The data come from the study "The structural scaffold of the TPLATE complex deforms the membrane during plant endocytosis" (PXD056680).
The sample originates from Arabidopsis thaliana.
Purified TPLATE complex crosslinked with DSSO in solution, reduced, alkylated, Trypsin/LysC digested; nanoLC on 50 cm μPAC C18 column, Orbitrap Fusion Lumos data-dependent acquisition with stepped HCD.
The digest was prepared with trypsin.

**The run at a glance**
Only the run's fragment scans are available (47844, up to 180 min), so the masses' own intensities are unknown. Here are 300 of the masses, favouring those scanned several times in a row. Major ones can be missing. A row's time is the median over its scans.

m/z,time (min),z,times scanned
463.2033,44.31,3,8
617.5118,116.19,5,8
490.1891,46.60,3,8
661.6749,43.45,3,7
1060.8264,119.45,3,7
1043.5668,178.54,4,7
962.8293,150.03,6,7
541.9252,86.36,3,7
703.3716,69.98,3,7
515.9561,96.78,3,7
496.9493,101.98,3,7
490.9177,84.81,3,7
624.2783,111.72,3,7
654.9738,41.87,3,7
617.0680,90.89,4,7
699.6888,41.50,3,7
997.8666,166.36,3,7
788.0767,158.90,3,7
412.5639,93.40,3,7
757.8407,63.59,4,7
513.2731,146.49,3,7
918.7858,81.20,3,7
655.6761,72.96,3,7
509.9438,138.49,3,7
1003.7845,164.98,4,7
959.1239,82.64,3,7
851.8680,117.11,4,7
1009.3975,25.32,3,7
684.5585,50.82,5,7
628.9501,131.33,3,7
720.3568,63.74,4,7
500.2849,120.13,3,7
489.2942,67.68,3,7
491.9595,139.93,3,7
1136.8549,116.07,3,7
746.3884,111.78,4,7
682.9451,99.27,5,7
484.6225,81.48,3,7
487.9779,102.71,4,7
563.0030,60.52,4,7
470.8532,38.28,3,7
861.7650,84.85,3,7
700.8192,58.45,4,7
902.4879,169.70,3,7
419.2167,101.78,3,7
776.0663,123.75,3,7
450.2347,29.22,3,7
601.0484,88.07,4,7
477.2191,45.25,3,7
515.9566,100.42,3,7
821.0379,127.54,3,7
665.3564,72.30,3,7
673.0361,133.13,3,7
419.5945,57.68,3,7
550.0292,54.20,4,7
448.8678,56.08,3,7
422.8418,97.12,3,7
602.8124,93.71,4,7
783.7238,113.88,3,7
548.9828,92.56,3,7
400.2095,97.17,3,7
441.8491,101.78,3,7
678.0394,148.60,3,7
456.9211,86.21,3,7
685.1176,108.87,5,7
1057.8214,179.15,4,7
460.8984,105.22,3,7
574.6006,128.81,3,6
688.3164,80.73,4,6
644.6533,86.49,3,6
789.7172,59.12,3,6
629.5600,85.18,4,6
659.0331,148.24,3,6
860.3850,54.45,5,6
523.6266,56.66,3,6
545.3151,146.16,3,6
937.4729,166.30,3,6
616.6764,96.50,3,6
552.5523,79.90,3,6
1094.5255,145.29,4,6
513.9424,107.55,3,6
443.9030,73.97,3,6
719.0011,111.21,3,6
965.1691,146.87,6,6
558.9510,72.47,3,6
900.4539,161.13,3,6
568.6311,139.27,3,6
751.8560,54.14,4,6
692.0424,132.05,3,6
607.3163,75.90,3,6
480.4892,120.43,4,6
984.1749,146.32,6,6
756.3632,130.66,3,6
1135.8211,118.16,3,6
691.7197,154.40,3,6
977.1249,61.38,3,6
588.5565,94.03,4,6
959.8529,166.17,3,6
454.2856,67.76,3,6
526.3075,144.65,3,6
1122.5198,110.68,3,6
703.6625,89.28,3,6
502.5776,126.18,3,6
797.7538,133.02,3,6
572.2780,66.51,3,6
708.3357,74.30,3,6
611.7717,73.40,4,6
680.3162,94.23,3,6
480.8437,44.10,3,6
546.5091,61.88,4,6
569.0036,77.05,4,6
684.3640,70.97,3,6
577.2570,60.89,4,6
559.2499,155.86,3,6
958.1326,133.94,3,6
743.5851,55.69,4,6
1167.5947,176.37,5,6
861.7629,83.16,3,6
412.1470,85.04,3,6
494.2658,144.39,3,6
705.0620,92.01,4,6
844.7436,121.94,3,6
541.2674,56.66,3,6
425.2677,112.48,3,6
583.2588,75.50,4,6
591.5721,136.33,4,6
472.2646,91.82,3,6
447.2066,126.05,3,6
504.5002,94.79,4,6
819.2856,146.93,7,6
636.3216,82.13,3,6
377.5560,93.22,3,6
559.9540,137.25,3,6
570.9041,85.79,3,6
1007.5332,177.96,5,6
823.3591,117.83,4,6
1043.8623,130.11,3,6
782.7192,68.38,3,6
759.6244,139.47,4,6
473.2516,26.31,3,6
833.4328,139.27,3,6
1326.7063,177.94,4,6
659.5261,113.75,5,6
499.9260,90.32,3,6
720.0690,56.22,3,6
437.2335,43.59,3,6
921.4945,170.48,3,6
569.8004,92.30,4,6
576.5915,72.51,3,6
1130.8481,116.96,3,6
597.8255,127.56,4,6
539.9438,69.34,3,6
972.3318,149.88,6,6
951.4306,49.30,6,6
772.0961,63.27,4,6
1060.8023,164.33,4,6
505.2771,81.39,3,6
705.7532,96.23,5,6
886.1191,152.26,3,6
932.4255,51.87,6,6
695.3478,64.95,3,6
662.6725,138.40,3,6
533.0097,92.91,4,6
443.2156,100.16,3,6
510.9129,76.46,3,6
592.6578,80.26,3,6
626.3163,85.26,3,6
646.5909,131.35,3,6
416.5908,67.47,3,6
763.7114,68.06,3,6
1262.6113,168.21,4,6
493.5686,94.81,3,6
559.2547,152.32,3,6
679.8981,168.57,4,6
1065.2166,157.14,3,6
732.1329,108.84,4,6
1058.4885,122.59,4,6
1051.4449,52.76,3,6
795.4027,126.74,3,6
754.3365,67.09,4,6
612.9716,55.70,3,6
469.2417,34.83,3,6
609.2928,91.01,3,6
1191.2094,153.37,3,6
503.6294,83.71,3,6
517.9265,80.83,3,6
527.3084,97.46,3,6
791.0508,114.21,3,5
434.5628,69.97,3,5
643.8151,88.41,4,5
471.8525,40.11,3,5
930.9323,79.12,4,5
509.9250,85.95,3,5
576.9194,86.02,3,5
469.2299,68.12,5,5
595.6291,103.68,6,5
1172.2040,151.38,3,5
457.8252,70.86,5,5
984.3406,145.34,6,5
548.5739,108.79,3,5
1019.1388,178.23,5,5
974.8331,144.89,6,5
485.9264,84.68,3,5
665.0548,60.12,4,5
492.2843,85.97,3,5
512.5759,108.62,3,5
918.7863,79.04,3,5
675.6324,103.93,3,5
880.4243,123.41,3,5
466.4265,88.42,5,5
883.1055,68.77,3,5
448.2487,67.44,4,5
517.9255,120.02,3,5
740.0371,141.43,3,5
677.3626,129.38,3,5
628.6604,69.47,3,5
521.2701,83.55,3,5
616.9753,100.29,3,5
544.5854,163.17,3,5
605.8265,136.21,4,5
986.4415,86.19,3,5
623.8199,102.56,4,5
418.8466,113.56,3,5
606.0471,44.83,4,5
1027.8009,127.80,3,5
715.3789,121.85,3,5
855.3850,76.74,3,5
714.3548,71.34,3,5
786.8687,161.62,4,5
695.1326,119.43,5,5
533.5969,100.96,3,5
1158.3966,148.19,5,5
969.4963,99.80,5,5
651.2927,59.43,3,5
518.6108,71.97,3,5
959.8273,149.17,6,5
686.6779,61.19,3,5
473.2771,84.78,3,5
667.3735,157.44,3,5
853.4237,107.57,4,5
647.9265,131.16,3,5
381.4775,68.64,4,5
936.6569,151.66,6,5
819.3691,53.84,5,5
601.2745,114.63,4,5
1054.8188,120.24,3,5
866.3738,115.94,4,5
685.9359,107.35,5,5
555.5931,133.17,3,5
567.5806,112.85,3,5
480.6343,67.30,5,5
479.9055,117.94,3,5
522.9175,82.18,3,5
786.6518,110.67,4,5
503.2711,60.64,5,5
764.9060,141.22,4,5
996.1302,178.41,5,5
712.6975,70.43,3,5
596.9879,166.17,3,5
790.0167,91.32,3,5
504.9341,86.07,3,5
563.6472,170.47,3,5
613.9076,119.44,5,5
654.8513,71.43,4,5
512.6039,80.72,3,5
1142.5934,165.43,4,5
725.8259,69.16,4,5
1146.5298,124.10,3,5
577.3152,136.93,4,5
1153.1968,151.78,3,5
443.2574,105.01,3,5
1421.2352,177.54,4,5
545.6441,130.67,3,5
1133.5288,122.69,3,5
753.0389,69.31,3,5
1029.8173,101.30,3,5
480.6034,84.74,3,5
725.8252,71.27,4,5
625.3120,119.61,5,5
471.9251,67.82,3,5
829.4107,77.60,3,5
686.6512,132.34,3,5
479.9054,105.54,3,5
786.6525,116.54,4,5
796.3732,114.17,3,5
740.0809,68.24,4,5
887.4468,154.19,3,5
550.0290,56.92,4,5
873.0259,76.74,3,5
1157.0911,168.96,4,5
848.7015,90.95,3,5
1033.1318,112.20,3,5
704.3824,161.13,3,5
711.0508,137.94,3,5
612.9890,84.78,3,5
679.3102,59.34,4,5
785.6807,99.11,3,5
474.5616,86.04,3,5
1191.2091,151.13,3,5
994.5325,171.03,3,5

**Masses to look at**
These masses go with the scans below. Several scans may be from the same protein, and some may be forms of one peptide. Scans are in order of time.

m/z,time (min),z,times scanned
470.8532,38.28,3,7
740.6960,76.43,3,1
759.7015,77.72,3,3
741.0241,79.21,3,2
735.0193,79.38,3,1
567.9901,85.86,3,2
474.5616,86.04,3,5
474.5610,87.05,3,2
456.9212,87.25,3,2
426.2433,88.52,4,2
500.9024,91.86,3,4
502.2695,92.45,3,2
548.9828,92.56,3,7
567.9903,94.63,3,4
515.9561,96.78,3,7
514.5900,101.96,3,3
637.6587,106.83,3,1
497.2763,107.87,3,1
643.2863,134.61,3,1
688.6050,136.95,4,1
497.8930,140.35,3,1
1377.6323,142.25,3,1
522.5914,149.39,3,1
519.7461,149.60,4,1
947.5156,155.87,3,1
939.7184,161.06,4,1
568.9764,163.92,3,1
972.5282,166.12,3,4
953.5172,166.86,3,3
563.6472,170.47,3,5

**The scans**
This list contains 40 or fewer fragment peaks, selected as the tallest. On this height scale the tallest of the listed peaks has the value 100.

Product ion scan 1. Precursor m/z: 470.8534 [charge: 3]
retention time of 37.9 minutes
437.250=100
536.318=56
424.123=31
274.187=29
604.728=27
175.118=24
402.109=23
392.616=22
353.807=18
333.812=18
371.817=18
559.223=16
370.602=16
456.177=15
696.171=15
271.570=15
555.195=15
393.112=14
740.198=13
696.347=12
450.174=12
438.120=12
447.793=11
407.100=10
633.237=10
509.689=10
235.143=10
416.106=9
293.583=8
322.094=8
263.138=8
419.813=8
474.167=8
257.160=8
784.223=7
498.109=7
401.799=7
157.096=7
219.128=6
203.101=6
Peaks accounted for:
mz,ion
175.118,y1+
274.187,y2+
437.250,y3+
219.128,y3++
536.318,y4+
696.347,y5+
604.728,y9++
203.101,b2+
257.160,y2-NH3+
235.143,int(VY-CO)
263.138,int(VY)
Matches:
1. TTVAC(cam)EC(cam)VYVR plus an iron(III) ion in place of three protons (+52.911 Da), site not determined: 90%
From: SH3 domain-containing protein (AXX17_At2g06100, A0A178VS05)

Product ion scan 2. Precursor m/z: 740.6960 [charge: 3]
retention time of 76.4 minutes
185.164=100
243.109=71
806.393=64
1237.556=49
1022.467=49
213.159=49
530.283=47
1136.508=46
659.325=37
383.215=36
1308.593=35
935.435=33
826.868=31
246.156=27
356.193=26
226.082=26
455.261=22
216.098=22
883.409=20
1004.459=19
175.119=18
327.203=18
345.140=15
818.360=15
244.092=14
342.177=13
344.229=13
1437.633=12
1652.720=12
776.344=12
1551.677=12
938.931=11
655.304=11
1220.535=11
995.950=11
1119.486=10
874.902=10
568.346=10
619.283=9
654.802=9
Peaks accounted for:
mz,ion
175.119,y1+
246.156,y2+
383.215,y3+
530.283,y4+
659.325,y5+
806.393,y6+
935.435,y7+
1022.467,y8+
1136.508,y9+
1237.556,y10+
619.283,y10++
1308.593,y11+
654.802,y11++
1437.633,y12+
1551.677,y13+
776.344,y13++
1652.720,y14+
826.868,y14++
883.409,y15++
1004.459,y17++
213.159,b2+
327.203,b3+
455.261,b4+
568.346,b5+
1119.486,y9-NH3+
1220.535,y10-NH3+
818.360,y14-NH3++
874.902,y15-NH3++
938.931,y16-NH3++
995.950,y17-NH3++
185.164,a2+
216.098,int(TN)
226.082,int(NE-H2O)
243.109,int(NQ)
244.092,int(NE)
342.177,int(VNQ)
345.140,int(TNE)
356.193,int(NQL)
655.304,y11++ isotope
Matches:
1. IVNQLTNEATNSEFEFHAR: 99%
From: SH3 domain-containing protein (AXX17_At2g06100, A0A178VS05)

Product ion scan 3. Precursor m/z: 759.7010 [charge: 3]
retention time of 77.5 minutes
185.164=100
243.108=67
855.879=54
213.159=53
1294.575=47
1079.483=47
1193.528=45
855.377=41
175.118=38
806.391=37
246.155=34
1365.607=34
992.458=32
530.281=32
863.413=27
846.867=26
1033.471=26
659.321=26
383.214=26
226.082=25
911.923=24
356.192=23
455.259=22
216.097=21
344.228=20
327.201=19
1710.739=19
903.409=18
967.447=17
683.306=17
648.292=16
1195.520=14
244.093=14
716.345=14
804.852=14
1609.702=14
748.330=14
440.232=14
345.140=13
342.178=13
Peaks accounted for:
mz,ion
175.118,y1+
246.155,y2+
383.214,y3+
530.281,y4+
659.321,y5+
806.391,y6+
992.458,y7+
1079.483,y8+
1193.528,y9+
1294.575,y10+
1365.607,y11+
683.306,y11++
804.852,y13++
855.377,y14++
911.923,y15++
213.159,b2+
327.201,b3+
455.259,b4+
846.867,y14-NH3++
903.409,y15-NH3++
185.164,a2+
216.097,int(TN)
226.082,int(NE-H2O)
243.108,int(NQ)
244.093,int(NE)
342.178,int(VNQ)
345.140,int(TNE)
356.192,int(NQL)
855.879,y14++ isotope
Matches:
1. IVNQLTNEATNSE(cam)FEFHAR: 45%
2. IVNQLTNEATNSEFE(cam)FHAR: 30%
The fragments leave the site open.
From: SH3 domain-containing protein (AXX17_At2g06100, A0A178VS05), if the peptide is right

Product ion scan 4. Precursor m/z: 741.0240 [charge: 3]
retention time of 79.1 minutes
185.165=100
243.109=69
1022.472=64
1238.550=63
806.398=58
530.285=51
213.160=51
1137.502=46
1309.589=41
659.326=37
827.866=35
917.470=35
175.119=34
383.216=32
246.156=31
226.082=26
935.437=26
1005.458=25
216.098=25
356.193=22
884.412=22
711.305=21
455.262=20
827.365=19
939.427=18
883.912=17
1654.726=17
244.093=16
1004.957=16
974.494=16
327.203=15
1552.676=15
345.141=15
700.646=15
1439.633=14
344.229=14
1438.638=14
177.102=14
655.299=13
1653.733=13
Relative to scan 2, the neutral mass is about 0.98 Da heavier. Shared peaks include scan 2's y1+, y2+, y3+, y4+, y5+, y6+, y7+ and y8+. Moved by the same mass, divided by the ion's charge: that scan's y9+ to 1137.502, y10+ to 1238.550, y11+ to 1309.589, y11++ to 655.299, y12+ to 1438.638.
Peaks accounted for:
mz,ion
175.119,y1+
246.156,y2+
383.216,y3+
530.285,y4+
659.326,y5+
806.398,y6+
935.437,y7+
1022.472,y8+
1137.502,y9+
1238.550,y10+
1309.589,y11+
655.299,y11++
1438.638,y12+
1552.676,y13+
1653.733,y14+
827.365,y14++
883.912,y15++
1004.957,y17++
213.160,b2+
327.203,b3+
455.262,b4+
1005.458,y8-NH3+
711.305,y12-NH3++
939.427,y16-NH3++
185.165,a2+
216.098,int(TN)
226.082,int(NE-H2O)
243.109,int(NQ)
244.093,int(NE)
345.141,int(TNE)
356.193,int(NQL)
827.866,y14++ isotope
884.412,y15++ isotope
1439.633,y12+ isotope
1654.726,y14+ isotope
Matches:
1. IVNQLTNEATN(deam)SEFEFHAR: 99%
From: SH3 domain-containing protein (AXX17_At2g06100, A0A178VS05)

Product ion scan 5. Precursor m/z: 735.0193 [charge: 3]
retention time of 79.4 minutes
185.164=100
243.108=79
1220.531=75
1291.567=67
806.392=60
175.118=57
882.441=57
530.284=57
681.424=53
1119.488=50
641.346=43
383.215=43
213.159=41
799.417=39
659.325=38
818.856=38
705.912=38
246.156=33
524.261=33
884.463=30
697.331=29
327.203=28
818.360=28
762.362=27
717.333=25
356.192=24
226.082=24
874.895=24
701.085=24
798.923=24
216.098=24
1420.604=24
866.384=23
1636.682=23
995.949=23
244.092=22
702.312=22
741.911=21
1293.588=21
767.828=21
Against scan 2, this peptide measures about 17.03 Da lighter. The peaks in common include scan 2's b2+, b3+, y1+, y2+, y3+, y4+, y5+ and y6+. Moved by the same mass, divided by the ion's charge: that scan's y9+ to 1119.488, y10+ to 1220.531, y11+ to 1291.567, y12+ to 1420.604, y13++ to 767.828.
Peaks accounted for:
mz,ion
175.118,y1+
246.156,y2+
383.215,y3+
530.284,y4+
659.325,y5+
806.392,y6+
1119.488,y9+
1220.531,y10+
1291.567,y11+
1420.604,y12+
767.828,y13++
818.360,y14++
874.895,y15++
995.949,y17++
213.159,b2+
327.203,b3+
866.384,y15-NH3++
185.164,a2+
216.098,int(TN)
226.082,int(NE-H2O)
243.108,int(NQ)
244.092,int(NE)
356.192,int(NQL)
818.856,y14++ isotope
Matches:
1. IVNQLTNEATN(-nh3)SEFEFHAR: 70%
From: SH3 domain-containing protein (AXX17_At2g06100, A0A178VS05), if the peptide is right

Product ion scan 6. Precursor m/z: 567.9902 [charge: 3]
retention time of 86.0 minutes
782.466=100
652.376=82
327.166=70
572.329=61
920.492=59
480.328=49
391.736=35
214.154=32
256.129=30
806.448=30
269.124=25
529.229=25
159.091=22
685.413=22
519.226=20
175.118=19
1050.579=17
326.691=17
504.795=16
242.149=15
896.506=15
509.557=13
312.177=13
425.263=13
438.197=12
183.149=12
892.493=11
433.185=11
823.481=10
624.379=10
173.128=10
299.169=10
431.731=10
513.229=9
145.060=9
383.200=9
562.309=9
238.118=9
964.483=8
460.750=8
Peaks accounted for:
mz,ion
175.118,y1+
312.177,y2+
425.263,y3+
572.329,y4+
685.413,y5+
782.466,y6+
391.736,y6++
896.506,y7+
1050.579,y9+
480.328,b4+
652.376,b5+
326.691,b5++
806.448,b7+
920.492,b8+
460.750,b8++
624.379,a5+
892.493,a8+
562.309,parent-NH3+++
269.124,int(PGN)
Matches:
1. RLPLD(cam)PGNPLFLHR: 70%
2. (cam)-RLPLDPGNPLFLHR: 20%
The fragments leave the site open.
From: SH3 domain-containing protein (AXX17_At2g06100, A0A178VS05)

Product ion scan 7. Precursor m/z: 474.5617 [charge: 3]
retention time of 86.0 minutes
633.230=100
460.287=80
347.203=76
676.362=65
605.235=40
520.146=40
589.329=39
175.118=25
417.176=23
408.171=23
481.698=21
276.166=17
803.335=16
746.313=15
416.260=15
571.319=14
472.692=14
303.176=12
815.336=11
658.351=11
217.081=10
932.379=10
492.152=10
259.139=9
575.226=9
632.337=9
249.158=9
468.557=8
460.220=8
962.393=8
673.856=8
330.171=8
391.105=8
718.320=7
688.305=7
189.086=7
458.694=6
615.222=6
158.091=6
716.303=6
Peaks accounted for:
mz,ion
175.118,y1+
276.166,y2+
347.203,y3+
460.287,y4+
589.329,y5+
676.362,y6+
520.146,b4+
633.230,b5+
746.313,b6+
417.176,b7++
962.393,b8+
481.698,b8++
158.091,y1-NH3+
259.139,y2-NH3+
330.171,y3-NH3+
571.319,y5-H2O+
658.351,y6-H2O+
615.222,b5-H2O+
815.336,b7-H2O+
408.171,b7-H2O++
472.692,b8-H2O++
468.557,parent-H2O+++
189.086,int(SE-CO)
217.081,int(SE)
Matches:
1. HSLEILSELATR plus an iron(III) ion in place of three protons (+52.911 Da), site not determined: 90%
From: SH3 domain-containing protein (AXX17_At2g06100, A0A178VS05)

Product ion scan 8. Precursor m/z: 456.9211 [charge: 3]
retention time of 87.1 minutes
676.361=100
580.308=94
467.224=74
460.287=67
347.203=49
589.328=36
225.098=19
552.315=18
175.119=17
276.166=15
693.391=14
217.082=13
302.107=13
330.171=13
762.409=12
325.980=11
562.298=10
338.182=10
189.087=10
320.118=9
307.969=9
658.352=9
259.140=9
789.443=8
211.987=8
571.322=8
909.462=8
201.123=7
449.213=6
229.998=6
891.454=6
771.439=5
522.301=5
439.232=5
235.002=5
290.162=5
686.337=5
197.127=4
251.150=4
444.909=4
Relative to scan 7, the neutral mass is about 52.92 Da lighter. Shared peaks include that scan's y1+, y2+, y3+, y4+, y5+ and y6+. Moved by the same mass: scan 7's b4+ to 467.224, b5+ to 580.308, b6+ to 693.391, b8+ to 909.462.
Peaks accounted for:
mz,ion
175.119,y1+
276.166,y2+
347.203,y3+
460.287,y4+
589.328,y5+
676.361,y6+
789.443,y7+
225.098,b2+
338.182,b3+
467.224,b4+
580.308,b5+
693.391,b6+
909.462,b8+
259.140,y2-NH3+
571.322,y5-H2O+
658.352,y6-H2O+
330.171,y6-NH3++
771.439,y7-H2O+
449.213,b4-H2O+
562.298,b5-H2O+
762.409,b7-H2O+
891.454,b8-H2O+
439.232,a4+
552.315,a5+
189.087,int(SE-CO)
201.123,int(SL)
217.082,int(SE)
Matches:
1. HSLEILSELATR: 99%
From: SH3 domain-containing protein (AXX17_At2g06100, A0A178VS05)

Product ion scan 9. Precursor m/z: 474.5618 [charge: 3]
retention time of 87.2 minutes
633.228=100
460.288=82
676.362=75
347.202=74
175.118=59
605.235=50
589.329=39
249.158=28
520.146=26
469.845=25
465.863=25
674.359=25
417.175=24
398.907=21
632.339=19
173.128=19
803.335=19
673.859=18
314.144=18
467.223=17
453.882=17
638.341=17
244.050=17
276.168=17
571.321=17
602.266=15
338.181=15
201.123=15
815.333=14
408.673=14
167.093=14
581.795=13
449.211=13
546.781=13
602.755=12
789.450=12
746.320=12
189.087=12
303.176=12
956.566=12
The same precursor as scan 7. Shared peaks include scan 7's b5+, b7++, y1+, y2+, y3+, y4+, y5+ and y6+.
Peaks accounted for:
mz,ion
175.118,y1+
276.168,y2+
347.202,y3+
460.288,y4+
589.329,y5+
676.362,y6+
789.450,y7+
338.181,b3+
520.146,b4+
633.228,b5+
417.175,b7++
571.321,y5-H2O+
815.333,b7-H2O+
173.128,int(SL-CO)
201.123,int(SL)
Matches:
1. HSLEILSELATR, carrying an iron(III) ion in place of three protons (+52.911 Da) at an undetermined site: 90%
From: SH3 domain-containing protein (AXX17_At2g06100, A0A178VS05)

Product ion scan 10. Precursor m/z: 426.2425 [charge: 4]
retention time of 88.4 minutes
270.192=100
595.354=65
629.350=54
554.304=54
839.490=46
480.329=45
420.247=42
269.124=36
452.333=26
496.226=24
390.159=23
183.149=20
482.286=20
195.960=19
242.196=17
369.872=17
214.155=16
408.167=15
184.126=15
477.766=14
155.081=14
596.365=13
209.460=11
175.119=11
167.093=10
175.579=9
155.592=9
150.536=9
Peaks accounted for:
mz,ion
175.119,y1+
482.286,y3+
629.350,y4+
839.490,y6+
420.247,y6++
554.304,y9++
369.872,y9+++
270.192,b2+
184.126,b3++
480.329,b4+
595.354,b5+
242.196,a2+
452.333,a4+
155.081,int(PG)
269.124,int(PGN)
Matches:
1. RLPLDPGNPLFLH(cam)R: 75%
From: SH3 domain-containing protein (AXX17_At2g06100, A0A178VS05), if the peptide is right

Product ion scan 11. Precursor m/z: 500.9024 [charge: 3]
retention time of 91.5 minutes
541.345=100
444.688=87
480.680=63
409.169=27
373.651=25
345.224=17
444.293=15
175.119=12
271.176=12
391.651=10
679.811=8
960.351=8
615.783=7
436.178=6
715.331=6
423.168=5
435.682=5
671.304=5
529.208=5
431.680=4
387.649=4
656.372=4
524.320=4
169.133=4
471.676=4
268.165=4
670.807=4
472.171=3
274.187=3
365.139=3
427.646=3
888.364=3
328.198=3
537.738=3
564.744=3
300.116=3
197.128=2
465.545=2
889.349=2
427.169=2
Peaks accounted for:
mz,ion
175.119,y1+
274.187,y2+
345.224,y3+
444.293,y4+
541.345,y5+
271.176,y5++
537.738,y9++
615.783,y11++
679.811,y12++
715.331,y13++
960.351,b9+
328.198,y3-NH3+
524.320,y5-NH3+
670.807,y12-H2O++
169.133,int(PV-CO)
197.128,int(PV)
268.165,int(PVA)
671.304,y12-H2O++ isotope
Matches:
1. AAQGVFFADPVAVR, carrying an iron(III) ion in place of three protons (+52.911 Da) at an undetermined site: 90%
From: SH3 domain-containing protein (AXX17_At2g06100, A0A178VS05)

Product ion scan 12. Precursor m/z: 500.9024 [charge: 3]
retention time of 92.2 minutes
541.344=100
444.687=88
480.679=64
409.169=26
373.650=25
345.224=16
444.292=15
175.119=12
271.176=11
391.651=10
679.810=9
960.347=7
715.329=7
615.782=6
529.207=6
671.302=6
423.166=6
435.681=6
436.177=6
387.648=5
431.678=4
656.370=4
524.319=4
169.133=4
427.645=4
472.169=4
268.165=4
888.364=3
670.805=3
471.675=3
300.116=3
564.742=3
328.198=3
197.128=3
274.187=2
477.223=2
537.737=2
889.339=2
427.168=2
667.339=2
The same precursor as scan 11. Recurring here: scan 11's y3+, y4+, y5+, y5++, y9++, y11++, y12++ and y13++.
Peaks accounted for:
mz,ion
175.119,y1+
274.187,y2+
345.224,y3+
444.292,y4+
541.344,y5+
271.176,y5++
537.737,y9++
615.782,y11++
679.810,y12++
715.329,y13++
960.347,b9+
328.198,y3-NH3+
524.319,y5-NH3+
670.805,y12-H2O++
169.133,int(PV-CO)
197.128,int(PV)
268.165,int(PVA)
Matches:
1. AAQGVFFADPVAVR with an iron(III) ion in place of three protons (+52.911 Da); the site is not settled: 90%
From: SH3 domain-containing protein (AXX17_At2g06100, A0A178VS05)

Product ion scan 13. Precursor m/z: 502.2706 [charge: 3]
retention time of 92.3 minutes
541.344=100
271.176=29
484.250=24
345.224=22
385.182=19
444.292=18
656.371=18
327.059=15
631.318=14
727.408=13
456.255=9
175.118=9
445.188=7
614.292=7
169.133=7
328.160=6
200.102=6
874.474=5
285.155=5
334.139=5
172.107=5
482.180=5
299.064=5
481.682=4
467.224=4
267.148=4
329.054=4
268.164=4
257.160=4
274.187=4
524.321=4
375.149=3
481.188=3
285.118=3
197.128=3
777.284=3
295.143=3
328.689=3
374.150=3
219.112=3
Against scan 11, this peptide measures about 4.10 Da heavier. Shared peaks include scan 11's y1+, y2+, y3+, y4+, y5+ and y5++.
Peaks accounted for:
mz,ion
175.118,y1+
274.187,y2+
345.224,y3+
444.292,y4+
541.344,y5+
271.176,y5++
656.371,y6+
328.689,y6++
727.408,y7+
874.474,y8+
200.102,b2+
328.160,b3+
385.182,b4+
484.250,b5+
631.318,b6+
257.160,y2-NH3+
524.321,y5-NH3+
467.224,b5-NH3+
614.292,b6-NH3+
172.107,a2+
456.255,a5+
169.133,int(PV-CO)
197.128,int(PV)
219.112,int(FA)
267.148,int(FF-CO)
268.164,int(PVA)
285.155,int(QGV)
295.143,int(FF)
334.139,int(FAD)
Matches:
1. (cam)-AAQGVFFADPVAVR: 75%
From: SH3 domain-containing protein (AXX17_At2g06100, A0A178VS05), if the peptide is right

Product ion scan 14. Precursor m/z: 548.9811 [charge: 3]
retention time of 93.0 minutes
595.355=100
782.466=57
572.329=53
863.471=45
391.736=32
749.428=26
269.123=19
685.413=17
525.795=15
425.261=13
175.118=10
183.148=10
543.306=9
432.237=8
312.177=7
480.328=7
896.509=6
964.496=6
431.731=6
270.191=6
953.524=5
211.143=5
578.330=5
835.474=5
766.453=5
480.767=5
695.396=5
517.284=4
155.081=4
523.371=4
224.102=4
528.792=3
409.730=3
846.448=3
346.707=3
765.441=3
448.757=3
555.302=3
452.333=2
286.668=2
Peaks accounted for:
mz,ion
175.118,y1+
312.177,y2+
425.261,y3+
572.329,y4+
286.668,y4++
685.413,y5+
782.466,y6+
391.736,y6++
896.509,y7+
448.757,y7++
953.524,y8+
525.795,y9++
270.191,b2+
480.328,b4+
595.355,b5+
346.707,b6++
749.428,b7+
863.471,b8+
432.237,b8++
480.767,b9++
555.302,y4-NH3+
765.441,y6-NH3+
517.284,y9-NH3++
578.330,b5-NH3+
846.448,b8-NH3+
528.792,b10-NH3++
452.333,a4+
835.474,a8+
543.306,parent-NH3+++
155.081,int(PG)
183.148,int(LP-CO)
211.143,int(LP)
269.123,int(PGN)
Matches:
1. RLPLDPGNPLFLHR: 99%
From: SH3 domain-containing protein (AXX17_At2g06100, A0A178VS05)

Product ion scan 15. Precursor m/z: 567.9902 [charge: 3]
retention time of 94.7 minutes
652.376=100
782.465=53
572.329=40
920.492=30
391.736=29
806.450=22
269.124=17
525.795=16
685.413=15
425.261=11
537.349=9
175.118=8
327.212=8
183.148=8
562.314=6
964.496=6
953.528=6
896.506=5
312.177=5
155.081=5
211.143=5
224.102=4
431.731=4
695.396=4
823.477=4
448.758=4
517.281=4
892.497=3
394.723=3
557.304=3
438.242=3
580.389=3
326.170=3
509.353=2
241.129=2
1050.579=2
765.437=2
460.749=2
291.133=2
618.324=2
Relative to scan 14, this peptide measures about 57.03 Da heavier. The peaks in common include that scan's y4+, y5+, y6+, y6++, y7+, y7++, y8+ and y9++. Moved by the same mass: that scan's b2+ to 327.212, b4+ to 537.349, b5+ to 652.376, b7+ to 806.450, b8+ to 920.492.
Peaks accounted for:
mz,ion
175.118,y1+
312.177,y2+
425.261,y3+
572.329,y4+
685.413,y5+
782.465,y6+
391.736,y6++
896.506,y7+
448.758,y7++
953.528,y8+
1050.579,y9+
525.795,y9++
327.212,b2+
537.349,b4+
652.376,b5+
806.450,b7+
920.492,b8+
460.749,b8++
765.437,y6-NH3+
517.281,y9-NH3++
394.723,b7-H2O++
557.304,b10-NH3++
509.353,a4+
892.497,a8+
562.314,parent-NH3+++
155.081,int(PG)
183.148,int(LP-CO)
211.143,int(LP)
269.124,int(PGN)
326.170,int(PLD)
Matches:
1. (cam)-RLPLDPGNPLFLHR: 70%
From: SH3 domain-containing protein (AXX17_At2g06100, A0A178VS05), if the peptide is right

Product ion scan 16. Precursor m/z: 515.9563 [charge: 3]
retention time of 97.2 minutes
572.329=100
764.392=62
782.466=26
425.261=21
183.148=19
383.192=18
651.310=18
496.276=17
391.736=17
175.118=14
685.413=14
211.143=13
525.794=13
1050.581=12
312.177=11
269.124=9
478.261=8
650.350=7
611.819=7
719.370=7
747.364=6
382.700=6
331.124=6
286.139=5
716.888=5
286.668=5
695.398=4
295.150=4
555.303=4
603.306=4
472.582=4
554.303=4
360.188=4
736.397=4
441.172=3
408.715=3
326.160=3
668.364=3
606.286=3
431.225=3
Compared with scan 14, this peptide measures about 99.07 Da lighter. Recurring here: scan 14's y2+, y3+, y4+, y4++, y5+, y6+, y6++ and y9++. Shifted by that mass: that scan's b5+ to 496.276 (b4+ here), b7+ to 650.350 (b6+ here), b8+ to 764.392 (b7+ here).
Peaks accounted for:
mz,ion
175.118,y1+
312.177,y2+
425.261,y3+
572.329,y4+
286.668,y4++
685.413,y5+
782.466,y6+
391.736,y6++
1050.581,y9+
525.794,y9++
611.819,y10++
668.364,y11++
716.888,y12++
211.143,b2+
496.276,b4+
650.350,b6+
764.392,b7+
295.150,y2-NH3+
555.303,y4-NH3+
603.306,y10-NH3++
478.261,b4-H2O+
747.364,b7-NH3+
183.148,a2+
736.397,a7+
269.124,int(PGN)
286.139,int(LD(cam))
383.192,int(PLD(cam))
441.172,int(D(cam)PGN)
651.310,int(PLD(cam)PGN)
Matches:
1. LPLD(cam)PGNPLFLHR: 90%
From: SH3 domain-containing protein (AXX17_At2g06100, A0A178VS05)

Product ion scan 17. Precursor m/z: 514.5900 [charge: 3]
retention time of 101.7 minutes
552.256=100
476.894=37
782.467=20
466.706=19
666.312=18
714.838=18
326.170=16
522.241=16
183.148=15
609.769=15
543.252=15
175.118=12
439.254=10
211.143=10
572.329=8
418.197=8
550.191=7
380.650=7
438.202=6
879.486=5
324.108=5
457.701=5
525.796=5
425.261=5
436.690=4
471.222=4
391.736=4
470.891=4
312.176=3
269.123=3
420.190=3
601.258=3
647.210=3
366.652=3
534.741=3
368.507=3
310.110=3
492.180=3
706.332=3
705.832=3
Against scan 16, the neutral mass is about 4.10 Da lighter. The peaks in common include that scan's b2+, y1+, y2+, y3+, y4+, y6+, y6++ and y9++. Shifted by that mass, divided by the ion's charge: that scan's y10++ to 609.769, y11++ to 666.312, y12++ to 714.838.
Peaks accounted for:
mz,ion
175.118,y1+
312.176,y2+
425.261,y3+
572.329,y4+
782.467,y6+
391.736,y6++
525.796,y9++
609.769,y10++
666.312,y11++
714.838,y12++
211.143,b2+
879.486,y7-NH3+
601.258,y10-NH3++
705.832,y12-H2O++
706.332,y12-NH3++
183.148,a2+
269.123,int(PGN)
Matches:
1. LPLDPGNPLFLHR plus an iron(III) ion in place of three protons (+52.911 Da), site not determined: 90%
From: SH3 domain-containing protein (AXX17_At2g06100, A0A178VS05)

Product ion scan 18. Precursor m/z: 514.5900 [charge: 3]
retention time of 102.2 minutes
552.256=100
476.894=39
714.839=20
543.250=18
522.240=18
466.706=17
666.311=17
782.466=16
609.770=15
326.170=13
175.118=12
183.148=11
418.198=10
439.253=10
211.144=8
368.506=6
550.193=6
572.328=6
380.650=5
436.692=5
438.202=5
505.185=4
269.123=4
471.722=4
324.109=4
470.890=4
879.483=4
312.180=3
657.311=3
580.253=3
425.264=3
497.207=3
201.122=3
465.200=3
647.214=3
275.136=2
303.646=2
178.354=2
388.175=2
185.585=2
The same neutral mass and time as scan 17, whose b2+, y2+, y3+, y4+, y6+, y10++, y11++ and y12++ are here too. So this is probably the same peptide, although on its own this scan gives no match.
Peaks accounted for: no ion series assigned
Matches: not identified

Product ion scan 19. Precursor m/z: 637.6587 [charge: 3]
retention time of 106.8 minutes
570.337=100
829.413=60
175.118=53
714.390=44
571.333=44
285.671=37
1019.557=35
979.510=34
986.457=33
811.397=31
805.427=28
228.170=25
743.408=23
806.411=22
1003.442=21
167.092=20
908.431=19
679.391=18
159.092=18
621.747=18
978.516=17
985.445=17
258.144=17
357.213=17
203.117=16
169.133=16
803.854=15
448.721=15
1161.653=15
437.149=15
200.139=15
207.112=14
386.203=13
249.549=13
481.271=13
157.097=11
Peaks accounted for: no ion series assigned
Matches: no confident match

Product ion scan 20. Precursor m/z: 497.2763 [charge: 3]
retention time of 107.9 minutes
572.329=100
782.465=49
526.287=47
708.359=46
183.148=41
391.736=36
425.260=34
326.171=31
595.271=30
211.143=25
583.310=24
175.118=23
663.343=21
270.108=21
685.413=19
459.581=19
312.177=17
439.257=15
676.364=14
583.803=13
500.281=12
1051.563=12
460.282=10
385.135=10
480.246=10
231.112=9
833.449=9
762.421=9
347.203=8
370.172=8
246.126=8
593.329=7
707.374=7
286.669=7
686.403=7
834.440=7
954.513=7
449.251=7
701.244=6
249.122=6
Compared with scan 16, the neutral mass is about 56.04 Da lighter. Recurring here: that scan's y1+, y2+, y3+, y4+, y4++, y5+, y6+ and y6++. Moved by the same mass, divided by the ion's charge: that scan's b7+ to 708.359, y10++ to 583.803.
Peaks accounted for:
mz,ion
175.118,y1+
312.177,y2+
425.260,y3+
572.329,y4+
286.669,y4++
685.413,y5+
782.465,y6+
391.736,y6++
449.251,y7++
954.513,y8+
1051.563,y9+
526.287,y9++
583.803,y10++
459.581,y12+++
211.143,b2+
439.257,b4+
593.329,b6+
708.359,b7+
183.148,a2+
270.108,int(DPG)
326.171,int(PLD)
385.135,int(DPGN(deam))
480.246,int(PLDPG)
595.271,int(PLDPGN(deam))
Matches:
1. LPLDPGN(deam)PLFLHR: 99%
From: SH3 domain-containing protein (AXX17_At2g06100, A0A178VS05)

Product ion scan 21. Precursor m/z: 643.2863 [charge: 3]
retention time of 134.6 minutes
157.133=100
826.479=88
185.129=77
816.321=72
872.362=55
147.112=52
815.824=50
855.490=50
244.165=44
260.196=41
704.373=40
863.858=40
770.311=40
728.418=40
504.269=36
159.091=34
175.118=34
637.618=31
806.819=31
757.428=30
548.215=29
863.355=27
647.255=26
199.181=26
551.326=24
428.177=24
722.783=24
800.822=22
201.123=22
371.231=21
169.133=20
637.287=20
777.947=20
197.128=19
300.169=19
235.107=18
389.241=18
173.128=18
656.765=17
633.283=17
Peaks accounted for:
mz,ion
147.112,y1+
260.196,y2+
389.241,y3+
504.269,y4+
704.373,y6+
722.783,y12++
815.824,y13++
872.362,y14++
185.129,b2+
371.231,y3-H2O+
300.169,y5-H2O++
806.819,y13-H2O++
863.355,y14-H2O++
863.858,y14-NH3++
157.133,a2+
637.287,parent-H2O+++
637.618,parent-NH3+++
173.128,int(SL-CO)
201.123,int(SL)
159.091,imm W
816.321,y13++ isotope
Matches:
1. ALIWMQSPDESLDELK plus an iron(III) ion in place of three protons (+52.911 Da), site not determined: 90%
From: SH3 domain-containing protein (AXX17_At2g06100, A0A178VS05)

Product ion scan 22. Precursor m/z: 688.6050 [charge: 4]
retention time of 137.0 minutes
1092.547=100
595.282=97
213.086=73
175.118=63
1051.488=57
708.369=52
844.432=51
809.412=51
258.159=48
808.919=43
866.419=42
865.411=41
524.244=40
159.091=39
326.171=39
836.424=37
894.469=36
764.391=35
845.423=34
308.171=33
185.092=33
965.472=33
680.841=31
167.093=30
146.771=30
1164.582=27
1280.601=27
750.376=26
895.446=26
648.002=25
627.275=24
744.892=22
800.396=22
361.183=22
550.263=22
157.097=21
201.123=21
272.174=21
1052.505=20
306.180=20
Peaks accounted for:
mz,ion
175.118,y1+
361.183,y3+
524.244,y4+
595.282,y5+
708.369,y6+
836.424,y7+
965.472,y8+
308.171,b2+
764.391,b6+
808.919,b14++
844.432,b15++
800.396,b14-NH3++
Matches:
1. LH(cam)LDEVKPEGVVNEAVEQIAYADR: 25%
2. (cam)-LHLDEVKPEGVVNEAVEQIAYADR: 15%
The fragments leave the site open.
From: CobW C-terminal domain-containing protein (At1g80480, A0A654ESB2), if the peptide is right

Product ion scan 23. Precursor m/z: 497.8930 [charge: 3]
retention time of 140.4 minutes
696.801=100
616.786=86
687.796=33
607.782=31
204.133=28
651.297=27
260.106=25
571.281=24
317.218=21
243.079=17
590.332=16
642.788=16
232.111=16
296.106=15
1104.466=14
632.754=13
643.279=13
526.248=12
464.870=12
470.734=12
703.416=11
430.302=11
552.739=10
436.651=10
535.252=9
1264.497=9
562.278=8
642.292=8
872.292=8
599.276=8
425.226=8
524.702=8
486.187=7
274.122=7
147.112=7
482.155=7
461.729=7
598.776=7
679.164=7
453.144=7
Peaks accounted for:
mz,ion
147.112,y1+
204.133,y2+
317.218,y3+
430.302,y4+
590.332,y5+
703.416,y6+
535.252,y9++
616.786,y10++
696.801,y11++
260.106,b2+
526.248,y9-H2O++
607.782,y10-H2O++
687.796,y11-H2O++
232.111,a2+
274.122,int(LC(cam))
Matches:
1. VC(cam)YEAILC(cam)ILGK and an iron(III) ion in place of three protons (+52.911 Da), position not fixed by the fragments: 90%
From: SH3 domain-containing protein (AXX17_At2g06100, A0A178VS05)

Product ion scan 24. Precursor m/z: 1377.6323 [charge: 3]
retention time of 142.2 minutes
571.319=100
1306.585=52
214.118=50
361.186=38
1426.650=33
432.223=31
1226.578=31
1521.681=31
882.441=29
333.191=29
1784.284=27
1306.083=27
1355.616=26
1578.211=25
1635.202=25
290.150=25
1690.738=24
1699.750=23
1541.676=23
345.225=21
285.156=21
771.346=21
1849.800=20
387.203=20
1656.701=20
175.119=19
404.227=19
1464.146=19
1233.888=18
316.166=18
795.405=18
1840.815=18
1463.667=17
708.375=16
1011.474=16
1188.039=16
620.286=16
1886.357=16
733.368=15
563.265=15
Peaks accounted for:
mz,ion
175.119,y1+
345.225,y3+
571.319,y5+
708.375,y6+
795.405,y7+
882.441,y8+
1011.474,y9+
1226.578,y11+
1355.616,y12+
1426.650,y13+
1541.676,y14+
771.346,y14++
1656.701,y15+
1840.815,y17+
1188.039,y22++
1306.083,y24++
1463.667,y27++
1635.202,y30++
1784.284,y33++
1849.800,y34++
214.118,b3+
361.186,b4+
432.223,b5+
563.265,b6+
620.286,b7+
733.368,b8+
1690.738,y31-NH3++
333.191,a4+
404.227,a5+
285.156,int(VNA)
290.150,int(AAF)
1306.585,y24++ isotope
Matches:
1. AAAFAMGLQDIDESVHVNAFSDALDDAETNESSHPEGIR picked at isotope +1: 85%
2. AAAFAMGLQDIDESVHVN(deam)AFSDALDDAETNESSHPEGIR: 10%
Either deamidation, or the instrument picked a heavier isotope.
From: SH3 domain-containing protein (AXX17_At2g06100, A0A178VS05)

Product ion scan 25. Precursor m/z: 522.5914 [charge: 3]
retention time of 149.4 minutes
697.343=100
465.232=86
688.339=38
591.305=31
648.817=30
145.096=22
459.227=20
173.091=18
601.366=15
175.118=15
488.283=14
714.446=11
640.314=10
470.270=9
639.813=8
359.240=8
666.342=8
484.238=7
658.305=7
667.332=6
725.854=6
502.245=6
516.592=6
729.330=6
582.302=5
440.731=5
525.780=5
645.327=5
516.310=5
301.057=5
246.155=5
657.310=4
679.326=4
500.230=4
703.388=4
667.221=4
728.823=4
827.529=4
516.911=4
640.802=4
Peaks accounted for: no ion series assigned
Matches: not identified

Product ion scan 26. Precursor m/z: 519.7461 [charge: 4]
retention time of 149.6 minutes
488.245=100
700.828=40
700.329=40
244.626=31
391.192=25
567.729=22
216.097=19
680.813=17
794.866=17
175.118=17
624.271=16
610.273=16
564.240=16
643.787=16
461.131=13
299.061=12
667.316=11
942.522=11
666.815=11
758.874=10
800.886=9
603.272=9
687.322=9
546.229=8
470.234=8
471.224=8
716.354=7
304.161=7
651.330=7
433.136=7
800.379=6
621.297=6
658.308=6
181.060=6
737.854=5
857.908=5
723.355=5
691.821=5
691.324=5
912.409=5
Peaks accounted for: no ion series assigned
Matches: none found

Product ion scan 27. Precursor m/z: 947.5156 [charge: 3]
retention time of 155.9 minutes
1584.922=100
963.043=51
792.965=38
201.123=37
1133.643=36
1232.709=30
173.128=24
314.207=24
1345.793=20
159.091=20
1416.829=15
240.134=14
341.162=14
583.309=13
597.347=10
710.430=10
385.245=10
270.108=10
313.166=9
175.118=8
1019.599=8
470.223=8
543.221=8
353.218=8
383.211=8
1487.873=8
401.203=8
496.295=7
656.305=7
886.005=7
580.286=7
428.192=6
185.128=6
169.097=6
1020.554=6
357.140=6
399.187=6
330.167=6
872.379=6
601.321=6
Peaks accounted for:
mz,ion
175.118,y1+
383.211,y3+
496.295,y4+
597.347,y5+
710.430,y6+
1019.599,y9+
1133.643,y10+
1232.709,y11+
1345.793,y12+
1416.829,y13+
1487.873,y14+
1584.922,y15+
792.965,y15++
886.005,y16++
963.043,y18++
1020.554,y19++
201.123,b2+
314.207,b3+
385.245,b4+
601.321,b6+
583.309,b6-H2O+
173.128,a2+
169.097,int(PA)
185.128,int(IA)
240.134,int(PAA)
270.108,int(DPG)
330.167,int(SEL)
341.162,int(PGW)
353.218,int(PAAL)
357.140,int(SDPG)
401.203,int(IASE)
580.286,int(PGWPAA)
159.091,imm W
Matches:
1. SIIASELSDPGWPAALVND(-h2o)VLLTLHAR: 85%
From: SH3 domain-containing protein (AXX17_At2g06100, A0A178VS05)

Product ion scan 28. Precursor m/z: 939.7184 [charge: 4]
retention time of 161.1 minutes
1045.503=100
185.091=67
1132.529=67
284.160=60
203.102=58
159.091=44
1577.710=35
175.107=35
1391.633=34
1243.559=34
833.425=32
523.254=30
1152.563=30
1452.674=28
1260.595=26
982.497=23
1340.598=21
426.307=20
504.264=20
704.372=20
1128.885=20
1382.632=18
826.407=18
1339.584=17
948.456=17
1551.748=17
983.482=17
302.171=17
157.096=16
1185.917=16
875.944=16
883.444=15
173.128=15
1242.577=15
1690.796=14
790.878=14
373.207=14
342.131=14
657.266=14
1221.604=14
Peaks accounted for:
mz,ion
504.264,y4+
704.372,y6+
833.425,y7+
948.456,y8+
1045.503,y9+
523.254,y9++
1132.529,y10+
1260.595,y11+
1391.633,y12+
1577.710,y13+
1690.796,y14+
203.102,b2+
302.171,b3+
373.207,b4+
1242.577,y11-H2O+
1243.559,y11-NH3+
185.091,b2-H2O+
284.160,b3-H2O+
175.107,a2+
342.131,int(PDE)
426.307,int(IKAL)
657.266,int(PDESLD)
159.091,imm W
Matches:
1. TTVAC(cam)EC(cam)VYVRAMVIKALIWMQSPDESLDELK: 90%
From: SH3 domain-containing protein (AXX17_At2g06100, A0A178VS05)

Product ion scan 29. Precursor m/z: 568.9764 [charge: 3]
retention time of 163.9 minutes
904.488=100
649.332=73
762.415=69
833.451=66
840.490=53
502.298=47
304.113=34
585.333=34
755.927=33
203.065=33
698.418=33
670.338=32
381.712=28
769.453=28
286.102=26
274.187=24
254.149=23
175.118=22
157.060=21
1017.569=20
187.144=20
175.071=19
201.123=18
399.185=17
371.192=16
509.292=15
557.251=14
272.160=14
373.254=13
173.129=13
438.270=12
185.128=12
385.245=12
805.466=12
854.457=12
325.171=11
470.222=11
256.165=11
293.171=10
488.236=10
Peaks accounted for:
mz,ion
175.118,y1+
274.187,y2+
373.254,y3+
502.298,y4+
649.332,y5+
325.171,y5++
762.415,y6+
381.712,y6++
833.451,y7+
904.488,y8+
1017.569,y9+
509.292,y9++
203.065,b2+
304.113,b3+
488.236,b5+
585.333,y5-CH4SO+
293.171,y5-CH4SO++
698.418,y6-CH4SO+
769.453,y7-CH4SO+
840.490,y8-CH4SO+
286.102,b3-H2O+
399.185,b4-H2O+
470.222,b5-H2O+
557.251,b6-H2O+
670.338,b7-H2O+
854.457,b9-H2O+
175.071,a2+
173.129,int(SL-CO)
185.128,int(IA)
201.123,int(SL)
254.149,int(IAS-H2O)
256.165,int(LAA)
272.160,int(IAS)
385.245,int(IASL)
Matches:
1. SDTIASLLAALM(ox)EVVR: 99%
From: SH3 domain-containing protein (AXX17_At2g06100, A0A178VS05)

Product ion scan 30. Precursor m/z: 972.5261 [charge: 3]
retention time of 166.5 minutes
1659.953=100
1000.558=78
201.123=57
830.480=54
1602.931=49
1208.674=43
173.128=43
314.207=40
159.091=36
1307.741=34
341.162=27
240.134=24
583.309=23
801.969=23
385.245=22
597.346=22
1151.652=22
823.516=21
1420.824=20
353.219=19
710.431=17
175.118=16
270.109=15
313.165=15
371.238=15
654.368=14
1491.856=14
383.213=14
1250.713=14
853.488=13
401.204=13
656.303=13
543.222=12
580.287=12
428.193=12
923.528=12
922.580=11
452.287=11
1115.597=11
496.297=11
Relative to scan 27, the neutral mass is about 75.03 Da heavier. Shared peaks include that scan's b2+, b3+, b4+, y1+, y3+, y4+, y5+ and y6+. Moved by the same mass: that scan's y10+ to 1208.674, y11+ to 1307.741, y12+ to 1420.824, y13+ to 1491.856, y15+ to 1659.953.
Peaks accounted for:
mz,ion
175.118,y1+
383.213,y3+
496.297,y4+
597.346,y5+
710.431,y6+
823.516,y7+
922.580,y8+
1208.674,y10+
1307.741,y11+
654.368,y11++
1420.824,y12+
1491.856,y13+
1659.953,y15+
830.480,y15++
923.528,y16++
1000.558,y18++
201.123,b2+
314.207,b3+
385.245,b4+
583.309,b6-H2O+
173.128,a2+
240.134,int(PAA)
270.109,int(DPG)
341.162,int(PGW)
353.219,int(PAAL)
401.204,int(IASE)
452.287,int(PAALV)
580.287,int(PGWPAA)
159.091,imm W
Matches:
1. SIIASELSDPGWPAALVND(cam)VLLTLHAR: 70%
From: SH3 domain-containing protein (AXX17_At2g06100, A0A178VS05), if the peptide is right

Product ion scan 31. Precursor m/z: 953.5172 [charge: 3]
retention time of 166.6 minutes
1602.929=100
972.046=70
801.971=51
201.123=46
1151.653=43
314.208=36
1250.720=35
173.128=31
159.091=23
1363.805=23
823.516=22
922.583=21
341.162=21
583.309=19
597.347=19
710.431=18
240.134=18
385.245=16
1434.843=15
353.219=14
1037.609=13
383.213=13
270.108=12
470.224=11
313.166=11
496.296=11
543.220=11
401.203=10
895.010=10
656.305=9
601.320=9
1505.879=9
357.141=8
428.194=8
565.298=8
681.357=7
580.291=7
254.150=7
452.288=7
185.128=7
Against scan 27, the neutral mass is about 18.00 Da heavier. Recurring here: scan 27's b2+, b3+, b4+, b6+, y3+, y4+, y5+ and y6+. Shifted by that mass: that scan's y9+ to 1037.609, y10+ to 1151.653, y11+ to 1250.720, y12+ to 1363.805, y13+ to 1434.843.
Peaks accounted for:
mz,ion
383.213,y3+
496.296,y4+
597.347,y5+
710.431,y6+
823.516,y7+
922.583,y8+
1037.609,y9+
1151.653,y10+
1250.720,y11+
1363.805,y12+
1434.843,y13+
1505.879,y14+
1602.929,y15+
801.971,y15++
895.010,y16++
972.046,y18++
201.123,b2+
314.208,b3+
385.245,b4+
601.320,b6+
583.309,b6-H2O+
173.128,a2+
185.128,int(IA)
240.134,int(PAA)
270.108,int(DPG)
341.162,int(PGW)
353.219,int(PAAL)
357.141,int(SDPG)
401.203,int(IASE)
452.288,int(PAALV)
580.291,int(PGWPAA)
159.091,imm W
Matches:
1. SIIASELSDPGWPAALVNDVLLTLHAR: 99%
From: SH3 domain-containing protein (AXX17_At2g06100, A0A178VS05)

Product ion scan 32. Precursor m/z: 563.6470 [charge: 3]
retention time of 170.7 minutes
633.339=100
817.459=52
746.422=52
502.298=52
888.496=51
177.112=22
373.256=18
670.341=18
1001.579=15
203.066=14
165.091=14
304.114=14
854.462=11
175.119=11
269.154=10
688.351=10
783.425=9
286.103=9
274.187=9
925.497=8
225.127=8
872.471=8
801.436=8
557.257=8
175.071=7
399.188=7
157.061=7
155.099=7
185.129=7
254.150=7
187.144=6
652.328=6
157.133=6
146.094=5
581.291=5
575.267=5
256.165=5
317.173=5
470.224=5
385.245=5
Compared with scan 29, this peptide measures about 15.99 Da lighter. Recurring here: that scan's b2+, b3+, y1+, y2+, y3+ and y4+. Shifted by that mass, divided by the ion's charge: scan 29's y5+ to 633.339, y5++ to 317.173, y6+ to 746.422, y7+ to 817.459, y8+ to 888.496.
Peaks accounted for:
mz,ion
175.119,y1+
274.187,y2+
373.256,y3+
502.298,y4+
633.339,y5+
317.173,y5++
746.422,y6+
817.459,y7+
888.496,y8+
1001.579,y9+
203.066,b2+
304.114,b3+
575.267,b6+
688.351,b7+
801.436,b8+
872.471,b9+
286.103,b3-H2O+
399.188,b4-H2O+
470.224,b5-H2O+
557.257,b6-H2O+
670.341,b7-H2O+
783.425,b8-H2O+
854.462,b9-H2O+
925.497,b10-H2O+
175.071,a2+
157.133,int(IA-CO)
185.129,int(IA)
256.165,int(LAA)
385.245,int(IASL)
Matches:
1. SDTIASLLAALMEVVR: 99%
From: SH3 domain-containing protein (AXX17_At2g06100, A0A178VS05)

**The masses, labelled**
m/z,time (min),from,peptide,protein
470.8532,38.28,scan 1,TTVAC(cam)EC(cam)VYVR with an iron(III) ion in place of three protons (+52.911 Da); the site is not settled,SH3 domain-containing protein (A0A178VS05)
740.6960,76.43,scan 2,IVNQLTNEATNSEFEFHAR,SH3 domain-containing protein (A0A178VS05)
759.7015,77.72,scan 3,IVNQLTNEATNSE(cam)FEFHAR (only a guess),"SH3 domain-containing protein (A0A178VS05), if the peptide is right"
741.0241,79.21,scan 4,IVNQLTNEATN(deam)SEFEFHAR,SH3 domain-containing protein (A0A178VS05)
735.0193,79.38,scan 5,IVNQLTNEATN(-nh3)SEFEFHAR (uncertain),"SH3 domain-containing protein (A0A178VS05), if the peptide is right"
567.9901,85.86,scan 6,RLPLD(cam)PGNPLFLHR (site uncertain),SH3 domain-containing protein (A0A178VS05)
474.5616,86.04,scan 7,"HSLEILSELATR plus an iron(III) ion in place of three protons (+52.911 Da), site not determined",SH3 domain-containing protein (A0A178VS05)
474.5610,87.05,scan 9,HSLEILSELATR with an iron(III) ion in place of three protons (+52.911 Da) (unlocalised),SH3 domain-containing protein (A0A178VS05)
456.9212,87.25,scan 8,HSLEILSELATR,SH3 domain-containing protein (A0A178VS05)
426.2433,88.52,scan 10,RLPLDPGNPLFLH(cam)R (uncertain),"SH3 domain-containing protein (A0A178VS05), if the peptide is right"
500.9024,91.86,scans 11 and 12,"AAQGVFFADPVAVR plus an iron(III) ion in place of three protons (+52.911 Da), site not determined",SH3 domain-containing protein (A0A178VS05)
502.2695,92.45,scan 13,(cam)-AAQGVFFADPVAVR (uncertain),"SH3 domain-containing protein (A0A178VS05), if the peptide is right"
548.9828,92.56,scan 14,RLPLDPGNPLFLHR,SH3 domain-containing protein (A0A178VS05)
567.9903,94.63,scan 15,(cam)-RLPLDPGNPLFLHR (uncertain),"SH3 domain-containing protein (A0A178VS05), if the peptide is right"
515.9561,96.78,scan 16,LPLD(cam)PGNPLFLHR,SH3 domain-containing protein (A0A178VS05)
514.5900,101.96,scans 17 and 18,"LPLDPGNPLFLHR, carrying an iron(III) ion in place of three protons (+52.911 Da) at an undetermined site",SH3 domain-containing protein (A0A178VS05)
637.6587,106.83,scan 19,unknown,-
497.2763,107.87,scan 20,LPLDPGN(deam)PLFLHR,SH3 domain-containing protein (A0A178VS05)
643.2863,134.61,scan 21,ALIWMQSPDESLDELK + an iron(III) ion in place of three protons (+52.911 Da) (site open),SH3 domain-containing protein (A0A178VS05)
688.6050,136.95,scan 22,LH(cam)LDEVKPEGVVNEAVEQIAYADR (only a guess),"CobW C-terminal domain-containing protein (A0A654ESB2), if the peptide is right"
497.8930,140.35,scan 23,"VC(cam)YEAILC(cam)ILGK, carrying an iron(III) ion in place of three protons (+52.911 Da) at an undetermined site",SH3 domain-containing protein (A0A178VS05)
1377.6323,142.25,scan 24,AAAFAMGLQDIDESVHVNAFSDALDDAETNESSHPEGIR picked at isotope +1,SH3 domain-containing protein (A0A178VS05)
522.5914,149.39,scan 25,unknown,-
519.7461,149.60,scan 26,unknown,-
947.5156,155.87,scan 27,SIIASELSDPGWPAALVND(-h2o)VLLTLHAR,SH3 domain-containing protein (A0A178VS05)
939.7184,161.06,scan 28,TTVAC(cam)EC(cam)VYVRAMVIKALIWMQSPDESLDELK,SH3 domain-containing protein (A0A178VS05)
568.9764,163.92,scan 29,SDTIASLLAALM(ox)EVVR,SH3 domain-containing protein (A0A178VS05)
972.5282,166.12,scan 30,SIIASELSDPGWPAALVND(cam)VLLTLHAR (uncertain),"SH3 domain-containing protein (A0A178VS05), if the peptide is right"
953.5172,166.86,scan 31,SIIASELSDPGWPAALVNDVLLTLHAR,SH3 domain-containing protein (A0A178VS05)
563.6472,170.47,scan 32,SDTIASLLAALMEVVR,SH3 domain-containing protein (A0A178VS05)

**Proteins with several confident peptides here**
- Scans 1, 2, 4, 6, 7, 8, 9, 11, 12, 14, 16, 17, 20, 21, 23, 24, 27, 28, 29, 31 and 32: 12 peptides of SH3 domain-containing protein (AXX17_At2g06100, A0A178VS05). These scans cover residues 209-227, 297-336, 408-419, 499-537 and 549-623 of its 1196 residues. Scans 3, 5, 10, 13, 15 and 30 may belong here too.